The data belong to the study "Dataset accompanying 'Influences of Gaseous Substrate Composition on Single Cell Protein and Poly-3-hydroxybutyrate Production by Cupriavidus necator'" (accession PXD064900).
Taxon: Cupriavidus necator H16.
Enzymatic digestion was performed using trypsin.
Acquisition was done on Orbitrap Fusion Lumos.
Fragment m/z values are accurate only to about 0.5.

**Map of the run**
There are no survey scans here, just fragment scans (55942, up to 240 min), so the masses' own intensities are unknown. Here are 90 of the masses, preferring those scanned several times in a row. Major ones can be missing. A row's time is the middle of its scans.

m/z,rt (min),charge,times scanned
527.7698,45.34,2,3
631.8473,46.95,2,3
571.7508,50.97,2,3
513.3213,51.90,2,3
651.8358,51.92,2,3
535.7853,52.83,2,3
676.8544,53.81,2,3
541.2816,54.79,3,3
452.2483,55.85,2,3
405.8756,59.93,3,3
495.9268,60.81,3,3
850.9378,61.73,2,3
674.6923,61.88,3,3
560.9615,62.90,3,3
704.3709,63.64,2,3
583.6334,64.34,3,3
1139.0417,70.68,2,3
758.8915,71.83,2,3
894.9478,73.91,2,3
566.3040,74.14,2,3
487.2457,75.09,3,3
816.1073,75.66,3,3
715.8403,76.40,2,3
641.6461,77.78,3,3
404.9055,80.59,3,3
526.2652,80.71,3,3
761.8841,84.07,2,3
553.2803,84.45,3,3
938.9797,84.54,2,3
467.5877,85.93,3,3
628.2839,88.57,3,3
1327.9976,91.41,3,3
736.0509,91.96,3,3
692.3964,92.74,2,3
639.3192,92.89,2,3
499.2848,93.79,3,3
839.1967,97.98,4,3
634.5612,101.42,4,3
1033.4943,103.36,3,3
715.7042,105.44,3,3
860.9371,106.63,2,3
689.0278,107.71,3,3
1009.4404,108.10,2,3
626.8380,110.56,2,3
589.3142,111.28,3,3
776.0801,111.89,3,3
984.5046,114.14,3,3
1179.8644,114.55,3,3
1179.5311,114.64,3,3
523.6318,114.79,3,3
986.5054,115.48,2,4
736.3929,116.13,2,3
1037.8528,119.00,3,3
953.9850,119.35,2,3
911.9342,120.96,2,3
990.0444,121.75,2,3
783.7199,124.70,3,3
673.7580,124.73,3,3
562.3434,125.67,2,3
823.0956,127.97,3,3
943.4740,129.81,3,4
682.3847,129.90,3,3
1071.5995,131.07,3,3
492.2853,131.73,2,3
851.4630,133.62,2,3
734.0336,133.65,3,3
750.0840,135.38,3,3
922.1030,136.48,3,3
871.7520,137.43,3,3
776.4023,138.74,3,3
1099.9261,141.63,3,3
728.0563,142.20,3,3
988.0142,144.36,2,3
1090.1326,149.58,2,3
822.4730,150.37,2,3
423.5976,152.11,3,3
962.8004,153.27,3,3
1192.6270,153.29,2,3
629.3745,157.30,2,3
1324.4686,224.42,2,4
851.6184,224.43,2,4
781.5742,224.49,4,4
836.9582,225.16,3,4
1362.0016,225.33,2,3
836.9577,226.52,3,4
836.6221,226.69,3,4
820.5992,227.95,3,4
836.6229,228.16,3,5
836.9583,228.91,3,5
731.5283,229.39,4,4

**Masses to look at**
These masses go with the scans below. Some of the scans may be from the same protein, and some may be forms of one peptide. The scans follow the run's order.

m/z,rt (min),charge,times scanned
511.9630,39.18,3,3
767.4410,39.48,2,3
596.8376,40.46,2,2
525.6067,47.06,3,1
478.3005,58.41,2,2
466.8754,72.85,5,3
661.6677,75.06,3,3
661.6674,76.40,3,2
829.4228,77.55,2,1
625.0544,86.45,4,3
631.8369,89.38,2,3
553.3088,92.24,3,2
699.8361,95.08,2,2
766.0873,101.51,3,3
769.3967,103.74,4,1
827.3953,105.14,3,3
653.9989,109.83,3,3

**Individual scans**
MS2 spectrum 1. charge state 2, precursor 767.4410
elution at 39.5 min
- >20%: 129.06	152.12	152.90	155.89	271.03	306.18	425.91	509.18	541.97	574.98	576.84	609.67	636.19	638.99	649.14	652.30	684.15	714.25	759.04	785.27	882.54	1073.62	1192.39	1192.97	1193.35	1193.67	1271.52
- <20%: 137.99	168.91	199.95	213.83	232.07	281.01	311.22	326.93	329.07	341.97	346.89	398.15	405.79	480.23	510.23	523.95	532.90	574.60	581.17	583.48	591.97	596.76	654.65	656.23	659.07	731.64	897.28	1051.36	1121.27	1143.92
Assignment: AAAKPAAAPAVAPASAAK
Chance of being right: 99%
Protein: Histone (H16_A3178, Q0K6W8)
Marked peaks:
- y14, 1192.39
- y1-H2O, 129.06
- y10, 882.54
- b8, 652.30
- y9, 785.27
- y8, 714.25
- y3-H2O, 271.03
- y14^2, 596.76
- y2-H2O, 199.95
- b16^2, 659.07
- b7, 581.17
- b4, 341.97
- b3, 213.83

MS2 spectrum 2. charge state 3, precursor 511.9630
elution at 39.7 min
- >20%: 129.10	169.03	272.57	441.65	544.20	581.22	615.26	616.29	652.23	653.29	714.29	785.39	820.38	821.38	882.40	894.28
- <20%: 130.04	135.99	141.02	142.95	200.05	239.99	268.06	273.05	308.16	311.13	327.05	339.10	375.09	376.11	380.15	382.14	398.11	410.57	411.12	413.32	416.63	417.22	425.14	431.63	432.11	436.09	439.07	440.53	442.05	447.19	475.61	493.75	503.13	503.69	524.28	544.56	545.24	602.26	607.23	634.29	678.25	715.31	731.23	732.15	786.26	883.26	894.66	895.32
The same neutral mass as scan 1, in a different charge state and at about the same time. The peaks in common include scan 1's b7, b8, y8, y9 and y10.
Assignment: AAAKPAAAPAVAPASAAK
Chance of being right: 99%
Protein: Histone (H16_A3178, Q0K6W8)
Marked peaks:
- b8, 652.23
- y6, 544.20
- y7, 615.26
- y8, 714.29
- y10^2, 441.65
- b10, 820.38
- y1-H2O, 129.10
- b7, 581.22
- y9, 785.39
- b8+i, 653.29
- y10, 882.40
- b10+i, 821.38
- y6^2, 272.57
- y7+i, 616.29
- b9^2, 375.09
- b13^2, 544.56
- b10^2, 410.57
- y12-H2O^2, 503.69
- b8^2, 327.05
- y9+i, 786.26
- y17^2, 732.15
- b2, 142.95
- b5, 439.07
- y10+i, 883.26
- y7^2, 308.16
- y8+i, 715.31
- y5, 447.19
- y2-H2O, 200.05
- b8-H2O, 634.29

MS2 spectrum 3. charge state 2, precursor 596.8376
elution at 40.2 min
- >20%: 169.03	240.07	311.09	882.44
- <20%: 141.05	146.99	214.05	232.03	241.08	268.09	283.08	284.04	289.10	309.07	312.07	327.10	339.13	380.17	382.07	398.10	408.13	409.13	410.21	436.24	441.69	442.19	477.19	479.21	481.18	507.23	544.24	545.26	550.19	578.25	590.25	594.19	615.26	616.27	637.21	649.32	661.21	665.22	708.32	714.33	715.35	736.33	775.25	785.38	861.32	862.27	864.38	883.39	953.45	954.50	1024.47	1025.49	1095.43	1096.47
Against scan 2, the neutral mass is about 341.21 Da lighter. The peaks in common include scan 2's y6, y7, y8, y9, y10 and y10^2. Shifted by that mass: that scan's b7 to 240.07 (b3 here), b8 to 311.09 (b4 here), b10 to 479.21 (b6 here).
Assignment: PAAAPAVAPASAAK
Chance of being right: 99%
Protein: Histone (H16_A3178, Q0K6W8)
Marked peaks:
- y10, 882.44
- b3, 240.07
- b4, 311.09
- b2, 169.03
- y6, 544.24
- y10+i, 883.39
- a4, 283.08
- y12, 1024.47
- y7, 615.26
- a2, 141.05
- y11, 953.45
- y10^2, 441.69
- y8, 714.33
- y9, 785.38
- y6+i, 545.26
- y13, 1095.43
- b6, 479.21
- b5, 408.13
- a5, 380.17
- y11+i, 954.50
- b8, 649.32
- y12+i, 1025.49
- y8+i, 715.35
- y13+i, 1096.47
- y7+i, 616.27

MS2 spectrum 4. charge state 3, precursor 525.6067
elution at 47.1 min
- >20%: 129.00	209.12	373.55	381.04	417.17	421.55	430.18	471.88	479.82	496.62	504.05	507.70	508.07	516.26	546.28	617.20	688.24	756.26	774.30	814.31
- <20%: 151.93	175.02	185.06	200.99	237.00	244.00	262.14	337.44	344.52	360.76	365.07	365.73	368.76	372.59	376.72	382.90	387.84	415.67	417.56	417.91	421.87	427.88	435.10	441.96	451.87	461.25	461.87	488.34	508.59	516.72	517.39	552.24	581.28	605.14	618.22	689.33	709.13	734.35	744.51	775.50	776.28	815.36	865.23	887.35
Assignment: VLHHADTLAAENQR
Chance of being right: 99%
Protein: ATPase (H16_A2973, Q0K7H2)
Marked peaks:
- y5, 617.20
- y6, 688.24
- y4, 546.28
- y3, 417.17
- b7, 774.30
- b7-H2O, 756.26
- b9^2, 479.82
- a2, 185.06
- y6+i, 689.33
- b7^2, 387.84
- y1, 175.02
- y8^2, 451.87
- y5+i, 618.22
- b8, 887.35

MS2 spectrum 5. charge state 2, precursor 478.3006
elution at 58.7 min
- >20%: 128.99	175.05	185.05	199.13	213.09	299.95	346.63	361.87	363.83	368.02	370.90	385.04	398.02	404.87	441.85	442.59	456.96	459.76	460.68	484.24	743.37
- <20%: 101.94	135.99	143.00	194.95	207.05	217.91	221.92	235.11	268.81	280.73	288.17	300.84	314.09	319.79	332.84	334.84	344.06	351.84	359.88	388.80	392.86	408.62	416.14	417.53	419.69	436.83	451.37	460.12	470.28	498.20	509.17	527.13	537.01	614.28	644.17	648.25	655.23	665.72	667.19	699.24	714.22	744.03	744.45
Assignment: TVIASVIPR
Chance of being right: 60%
Protein: site-specific DNA-methyltransferase (adenine-specific) (BJN34_00075, A0A1U9UI79), if the peptide is right
Marked peaks:
- y3 or b4, 385.04
- y1, 175.05
- y4, 484.24
- b3, 314.09

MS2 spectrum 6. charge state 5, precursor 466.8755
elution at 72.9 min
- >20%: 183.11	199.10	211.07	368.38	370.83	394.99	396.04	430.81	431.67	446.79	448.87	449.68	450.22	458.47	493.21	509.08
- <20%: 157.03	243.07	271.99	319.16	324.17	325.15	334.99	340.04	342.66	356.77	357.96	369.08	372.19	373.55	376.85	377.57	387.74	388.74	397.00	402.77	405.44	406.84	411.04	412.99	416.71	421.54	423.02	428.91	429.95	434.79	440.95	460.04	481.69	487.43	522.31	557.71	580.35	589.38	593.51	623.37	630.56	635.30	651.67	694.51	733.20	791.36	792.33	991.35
Assignment: IIPLEPPKQEAPPEPPKPKPK
Chance of being right: 50%
Protein: Energy transducer TonB (H16_A2532, Q0K8Q2), if the peptide is right
Marked peaks:
- y11^3, 396.04
- b9^2, 509.08
- a2, 199.10
- y7, 791.36
- y3, 372.19
- b3, 324.17
- y11^2, 593.51
- y6, 694.51
- y5-NH3, 580.35
- y7+i, 792.33

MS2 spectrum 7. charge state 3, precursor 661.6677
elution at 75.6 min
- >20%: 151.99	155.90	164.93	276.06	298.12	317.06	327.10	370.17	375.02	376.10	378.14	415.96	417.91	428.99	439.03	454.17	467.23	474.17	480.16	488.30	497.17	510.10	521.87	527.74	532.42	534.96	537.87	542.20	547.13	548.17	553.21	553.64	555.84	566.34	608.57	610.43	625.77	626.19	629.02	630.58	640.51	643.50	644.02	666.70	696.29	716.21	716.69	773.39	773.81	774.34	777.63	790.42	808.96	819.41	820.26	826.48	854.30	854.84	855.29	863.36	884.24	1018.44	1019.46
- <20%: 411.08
Assignment: M(ox)QYIVNSLAQHEVHAAR
Chance of being right: 99%
Protein: Outer membrane protein assembly factor BamD (bamD, Q0KBQ3)
Marked peaks:
- y13^2, 716.69
- b2, 276.06
- b3, 439.03
- y15^2, 854.30
- y5, 553.21
- y7, 819.41
- y10^2, 566.34
- y10^3, 378.14
- y9, 1018.44
- y14^2, 773.39
- y8^2 or b8-H2O^2, 474.17
- y12^2, 666.70
- y4, 454.17
- y3, 317.06
- a3, 411.08

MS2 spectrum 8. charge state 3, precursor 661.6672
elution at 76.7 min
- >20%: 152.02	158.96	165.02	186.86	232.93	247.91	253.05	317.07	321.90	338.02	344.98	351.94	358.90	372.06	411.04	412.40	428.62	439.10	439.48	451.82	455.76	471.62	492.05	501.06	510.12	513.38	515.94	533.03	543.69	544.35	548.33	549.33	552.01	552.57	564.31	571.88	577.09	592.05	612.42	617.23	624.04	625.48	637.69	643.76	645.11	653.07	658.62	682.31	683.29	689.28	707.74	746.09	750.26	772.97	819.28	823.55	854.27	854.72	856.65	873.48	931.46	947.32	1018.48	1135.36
Same precursor as scan 7. The peaks in common include that scan's b3, y3, y7, y9, y14^2 and y15^2.
Assignment: M(ox)QYIVNSLAQHEVHAAR
Chance of being right: 98%
Protein: Outer membrane protein assembly factor BamD (bamD, Q0KBQ3)
Marked peaks:
- y14^2, 772.97
- b4, 552.01
- y15^2, 854.72
- b3, 439.10
- y8, 947.32
- y6, 682.31
- a3, 411.04
- y3, 317.07
- y7, 819.28
- y9, 1018.48
- a2, 247.91

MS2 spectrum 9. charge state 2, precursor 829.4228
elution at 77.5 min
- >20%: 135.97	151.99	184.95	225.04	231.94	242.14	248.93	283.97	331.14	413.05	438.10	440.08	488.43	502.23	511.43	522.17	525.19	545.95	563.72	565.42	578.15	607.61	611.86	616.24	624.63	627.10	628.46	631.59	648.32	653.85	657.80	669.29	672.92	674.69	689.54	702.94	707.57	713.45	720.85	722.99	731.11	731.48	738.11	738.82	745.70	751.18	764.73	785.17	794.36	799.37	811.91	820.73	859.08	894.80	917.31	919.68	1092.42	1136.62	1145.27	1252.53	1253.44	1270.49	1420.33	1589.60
Assignment: ALVATGEVSVDGAPESR
Chance of being right: 99%
Protein: RNA-binding S4 domain-containing protein (H16_A2785, Q0K807)
Marked peaks:
- y9, 917.31
- y11, 1145.27
- b2, 184.95
- y7, 731.11
- b3, 283.97
- b5-H2O, 438.10
- y6, 616.24

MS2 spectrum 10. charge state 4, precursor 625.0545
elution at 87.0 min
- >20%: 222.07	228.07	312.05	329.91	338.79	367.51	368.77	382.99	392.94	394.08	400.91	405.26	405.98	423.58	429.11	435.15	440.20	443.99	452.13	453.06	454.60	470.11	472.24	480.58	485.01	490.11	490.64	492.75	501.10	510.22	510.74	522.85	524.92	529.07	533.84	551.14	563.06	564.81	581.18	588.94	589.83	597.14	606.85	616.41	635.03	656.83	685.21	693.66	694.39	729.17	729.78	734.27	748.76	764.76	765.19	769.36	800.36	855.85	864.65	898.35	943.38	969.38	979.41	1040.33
Assignment: QLDLLGEEAAAQDAEPHKAPGEHA
Chance of being right: 90%
Protein: ATPase (H16_A2973, Q0K7H2)
Marked peaks:
- y14^2, 729.17
- y6, 581.18
- y9, 943.38
- b8, 898.35
- y5, 510.22
- y15^2, 765.19
- y16^2, 800.36
- y13^2, 693.66
- b10, 1040.33
- b7, 769.36
- b9, 969.38
- y17^2, 864.65
- b4, 470.11
- y8^2, 423.58
- y17-H2O^2, 855.85

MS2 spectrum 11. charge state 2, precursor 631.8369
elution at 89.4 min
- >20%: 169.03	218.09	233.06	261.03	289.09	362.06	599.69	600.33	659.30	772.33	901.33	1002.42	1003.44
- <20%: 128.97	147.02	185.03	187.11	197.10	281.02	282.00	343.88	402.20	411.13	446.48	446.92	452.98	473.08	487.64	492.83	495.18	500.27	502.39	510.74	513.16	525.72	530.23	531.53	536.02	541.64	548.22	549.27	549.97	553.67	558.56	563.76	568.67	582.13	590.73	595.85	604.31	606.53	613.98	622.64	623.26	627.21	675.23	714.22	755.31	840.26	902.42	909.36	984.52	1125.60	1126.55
Assignment: M(ox)LTELEQLAAK
Chance of being right: 99%
Protein: ATPase (H16_A2973, Q0K7H2)
Marked peaks:
- y9, 1002.42
- a2, 233.06
- b2, 261.03
- y7, 772.33
- y8, 901.33
- b3, 362.06
- y6, 659.30
- y2, 218.09
- y3, 289.09
- y9+i, 1003.44
- y1, 147.02
- y5, 530.23
- y4, 402.20
- b5, 604.31
- y8+i, 902.42
- y1-H2O, 128.97
- y9-H2O, 984.52
- y10-H2O^2, 549.27
- b4-H2O, 473.08
- y5-NH3, 513.16
- y7-NH3, 755.31

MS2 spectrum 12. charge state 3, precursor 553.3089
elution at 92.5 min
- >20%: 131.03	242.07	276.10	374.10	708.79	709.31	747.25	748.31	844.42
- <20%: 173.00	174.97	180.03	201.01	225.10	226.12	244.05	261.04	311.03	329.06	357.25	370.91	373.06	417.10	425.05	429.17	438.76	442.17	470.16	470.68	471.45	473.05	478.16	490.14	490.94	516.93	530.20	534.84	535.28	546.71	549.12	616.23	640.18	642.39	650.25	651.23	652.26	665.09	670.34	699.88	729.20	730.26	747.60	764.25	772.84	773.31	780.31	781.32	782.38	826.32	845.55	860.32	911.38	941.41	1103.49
Assignment: IQSILDKLPTASDTR
Chance of being right: 99%
Protein: ATPase (H16_A2973, Q0K7H2)
Marked peaks:
- y7, 747.25
- y2, 276.10
- y13^2, 708.79
- b2, 242.07
- y7^2 or y3-NH3, 374.10
- y6, 650.25
- y8, 860.32
- b6, 670.34
- y14^2, 772.84
- b3, 329.06
- b2-NH3, 225.10
- b6-H2O, 652.26
- y10, 1103.49
- b3-H2O, 311.03
- y13^3, 473.05
- y5, 549.12
- b8, 911.38
- y13-H2O^2, 699.88
- y1, 174.97
- b4, 442.17
- y7-NH3, 730.26
- y7-H2O, 729.20
- y4, 478.16
- b7-H2O, 780.31
- y3-H2O, 373.06
- y6+i, 651.23

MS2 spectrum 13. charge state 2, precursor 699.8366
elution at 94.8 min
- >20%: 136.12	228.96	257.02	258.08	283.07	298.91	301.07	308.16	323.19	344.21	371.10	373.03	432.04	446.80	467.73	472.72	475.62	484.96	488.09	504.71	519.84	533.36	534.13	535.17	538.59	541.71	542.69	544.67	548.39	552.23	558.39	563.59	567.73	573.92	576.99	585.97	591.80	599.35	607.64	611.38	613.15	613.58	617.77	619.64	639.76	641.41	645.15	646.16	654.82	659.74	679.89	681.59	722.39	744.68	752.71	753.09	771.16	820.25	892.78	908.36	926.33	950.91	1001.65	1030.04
Assignment: NNPFVADHLTDVG
Chance of being right: 30%
Protein: Hydroxyacylglutathione hydrolase (gloB3, Q0K5T1), if the peptide is right
Marked peaks:
- b2, 228.96
- y6, 641.41
- y9, 926.33
- y11^2, 585.97
- b3-H2O, 308.16

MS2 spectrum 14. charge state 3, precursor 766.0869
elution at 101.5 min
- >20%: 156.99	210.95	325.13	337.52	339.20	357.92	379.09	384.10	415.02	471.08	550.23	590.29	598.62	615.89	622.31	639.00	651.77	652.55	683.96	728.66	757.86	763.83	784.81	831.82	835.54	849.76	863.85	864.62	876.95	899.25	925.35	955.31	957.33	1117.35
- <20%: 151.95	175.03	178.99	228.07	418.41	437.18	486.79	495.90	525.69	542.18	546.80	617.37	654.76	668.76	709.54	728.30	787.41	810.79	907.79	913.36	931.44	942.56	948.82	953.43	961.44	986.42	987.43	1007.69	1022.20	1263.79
Assignment: VGVQSVGTLPDSRAPLVLAM(ox)NR
Chance of being right: 70%
Protein: Flp pilus assembly ATPase (cpaE2, Q0K4T7), if the peptide is right
Marked peaks:
- y18^2, 957.33
- y16^2, 863.85
- b4, 384.10
- b14^2, 683.96
- y15^2, 835.54
- y14^2, 784.81
- b2, 156.99
- b5, 471.08
- y11^2, 622.31
- y13^2, 728.66
- b19^2, 931.44
- a3, 228.07
- y17^2, 913.36
- y1, 175.03

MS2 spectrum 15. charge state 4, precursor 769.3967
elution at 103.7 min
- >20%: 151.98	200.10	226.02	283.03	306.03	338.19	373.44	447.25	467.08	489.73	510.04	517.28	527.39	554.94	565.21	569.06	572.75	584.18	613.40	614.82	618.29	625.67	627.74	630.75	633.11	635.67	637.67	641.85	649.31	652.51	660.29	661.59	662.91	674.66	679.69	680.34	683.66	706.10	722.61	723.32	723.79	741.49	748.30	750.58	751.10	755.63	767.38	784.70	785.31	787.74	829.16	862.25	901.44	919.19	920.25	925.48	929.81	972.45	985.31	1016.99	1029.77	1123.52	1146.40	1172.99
Assignment: DKPGTVTEESKPSTQQSPALFDLTTLQR
Chance of being right: 90%
Protein: DNA topoisomerase (topB, Q0K5G1)
Marked peaks:
- y5, 618.29
- b19^2, 985.31
- y4, 517.28
- b4^2, 200.10
- b15-H2O^2, 784.70

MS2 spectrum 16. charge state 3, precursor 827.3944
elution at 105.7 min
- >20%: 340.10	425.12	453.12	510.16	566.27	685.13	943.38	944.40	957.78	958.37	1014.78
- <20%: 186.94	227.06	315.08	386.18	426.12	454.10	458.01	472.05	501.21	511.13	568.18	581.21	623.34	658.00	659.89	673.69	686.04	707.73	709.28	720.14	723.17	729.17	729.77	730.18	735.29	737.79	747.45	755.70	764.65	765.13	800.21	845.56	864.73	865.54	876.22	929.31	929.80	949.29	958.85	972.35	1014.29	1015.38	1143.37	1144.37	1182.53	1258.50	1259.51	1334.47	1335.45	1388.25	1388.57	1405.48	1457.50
Against scan 10, the neutral mass is about 17.03 Da lighter. Shared peaks include that scan's y5, y6, y9, y14^2, y15^2, y16^2 and y17^2. Shifted by that mass: that scan's b4 to 453.12.
Assignment: (pyro)-QLDLLGEEAAAQDAEPHKAPGEHA
Chance of being right: 99%
Protein: ATPase (H16_A2973, Q0K7H2)
Marked peaks:
- b4, 453.12
- y19^2, 957.78
- y5, 510.16
- y9, 943.38
- y20^2, 1014.78
- b5, 566.27
- b3, 340.10
- y9+i, 944.40
- y16^2, 800.21
- y14^2, 729.17
- b4+i, 454.10
- y6, 581.21
- y15^2, 765.13
- y17^2, 864.73
- y18^2, 929.31
- y14, 1457.50
- b6, 623.34
- y11, 1143.37
- y5+i, 511.13
- b7-NH3, 735.29
- y7, 709.28
- y11+i, 1144.37
- y2, 227.06
- y15-H2O^2, 755.70
- y12, 1258.50

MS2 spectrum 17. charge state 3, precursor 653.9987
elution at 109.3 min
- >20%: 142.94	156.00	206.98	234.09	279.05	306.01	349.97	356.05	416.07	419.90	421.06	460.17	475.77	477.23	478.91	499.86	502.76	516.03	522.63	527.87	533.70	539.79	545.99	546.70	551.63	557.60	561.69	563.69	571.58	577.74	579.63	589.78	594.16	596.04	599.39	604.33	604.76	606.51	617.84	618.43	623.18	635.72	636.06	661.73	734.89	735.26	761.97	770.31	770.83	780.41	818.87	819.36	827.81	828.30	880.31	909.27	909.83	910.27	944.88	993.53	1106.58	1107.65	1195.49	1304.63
Assignment: AAYDAFNTLITRYPESK
Chance of being right: 99%
Protein: Outer membrane protein assembly factor BamD (bamD, Q0KBQ3)
Marked peaks:
- y13^2, 770.83
- y15^2, 909.27
- y2, 234.09
- y7, 880.31
- y9, 1106.58
- y4, 460.17
- y14^2, 827.81
- y5, 623.18
- y11^2, 661.73
- y10^2, 604.33
- b2, 142.94
- y12^2, 734.89
- b3, 306.01
- y14-H2O^2, 818.87
- y9+i, 1107.65
- y8, 993.53
- y16^2, 944.88
- y11-NH3, 1304.63

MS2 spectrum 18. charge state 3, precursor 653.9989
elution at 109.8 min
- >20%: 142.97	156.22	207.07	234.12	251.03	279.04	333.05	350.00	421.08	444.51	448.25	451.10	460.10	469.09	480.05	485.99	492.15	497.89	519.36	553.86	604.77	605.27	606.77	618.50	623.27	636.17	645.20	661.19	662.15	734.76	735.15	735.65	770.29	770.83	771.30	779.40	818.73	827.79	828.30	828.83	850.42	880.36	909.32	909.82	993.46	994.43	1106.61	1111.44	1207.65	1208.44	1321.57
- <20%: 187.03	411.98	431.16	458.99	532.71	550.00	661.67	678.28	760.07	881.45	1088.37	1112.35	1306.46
The same precursor as scan 17. The peaks in common include that scan's y4, y5, y7, y8, y9, y10^2, y12^2 and y14^2.
Assignment: AAYDAFNTLITRYPESK
Chance of being right: 99%
Protein: Outer membrane protein assembly factor BamD (bamD, Q0KBQ3)
Marked peaks:
- y13^2, 770.29
- y14^2, 828.30
- y10^2, 604.77
- y15^2, 909.82
- y6, 779.40
- y5, 623.27
- b2, 142.97
- y8, 993.46
- y7, 880.36
- y12^2, 734.76
- y2, 234.12
- y11, 1321.57
- b4, 421.08
- y15^3, 606.77
- y9, 1106.61
- y11^2, 661.19
- y10, 1207.65
- y9^2, 553.86
- y4, 460.10
- y8+i, 994.43
- b5, 492.15
- y7+i, 881.45

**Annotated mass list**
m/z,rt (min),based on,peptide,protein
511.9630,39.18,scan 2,AAAKPAAAPAVAPASAAK,Histone (Q0K6W8)
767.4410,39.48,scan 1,AAAKPAAAPAVAPASAAK,Histone (Q0K6W8)
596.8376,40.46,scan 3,PAAAPAVAPASAAK,Histone (Q0K6W8)
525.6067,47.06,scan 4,VLHHADTLAAENQR,ATPase (Q0K7H2)
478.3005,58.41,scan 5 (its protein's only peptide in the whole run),TVIASVIPR (uncertain),"site-specific DNA-methyltransferase (adenine-specific) (A0A1U9UI79), if the peptide is right (rests on one peptide)"
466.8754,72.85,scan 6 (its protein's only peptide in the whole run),IIPLEPPKQEAPPEPPKPKPK (only a guess),"Energy transducer TonB (Q0K8Q2), if the peptide is right (rests on one peptide)"
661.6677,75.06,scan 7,M(ox)QYIVNSLAQHEVHAAR,bamD
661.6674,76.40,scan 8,M(ox)QYIVNSLAQHEVHAAR,bamD
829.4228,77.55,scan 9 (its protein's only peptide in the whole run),ALVATGEVSVDGAPESR,RNA-binding S4 domain-containing protein (Q0K807) (rests on one peptide)
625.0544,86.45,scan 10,QLDLLGEEAAAQDAEPHKAPGEHA,ATPase (Q0K7H2)
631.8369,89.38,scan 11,M(ox)LTELEQLAAK,ATPase (Q0K7H2)
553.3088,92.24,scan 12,IQSILDKLPTASDTR,ATPase (Q0K7H2)
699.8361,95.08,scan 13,NNPFVADHLTDVG (only a guess),"gloB3, if the peptide is right"
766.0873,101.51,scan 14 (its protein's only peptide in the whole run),VGVQSVGTLPDSRAPLVLAM(ox)NR (uncertain),"cpaE2, if the peptide is right (rests on one peptide)"
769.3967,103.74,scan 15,DKPGTVTEESKPSTQQSPALFDLTTLQR,topB
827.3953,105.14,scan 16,(pyro)-QLDLLGEEAAAQDAEPHKAPGEHA,ATPase (Q0K7H2)
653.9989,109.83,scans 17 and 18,AAYDAFNTLITRYPESK,bamD

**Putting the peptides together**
- Scans 1, 2 and 3: 2 peptides of Histone (H16_A3178, Q0K6W8). These scans cover residues 156-173 of its 190 residues.
- Scans 4, 10, 11, 12 and 16: 4 peptides of ATPase (H16_A2973, Q0K7H2). These scans cover residues 1-11, 15-28 and 68-106 of its 106 residues.
- Scans 7, 8, 17 and 18: 2 peptides of Outer membrane protein assembly factor BamD (bamD, Q0KBQ3). These scans cover residues 155-171 and 180-196 of its 276 residues.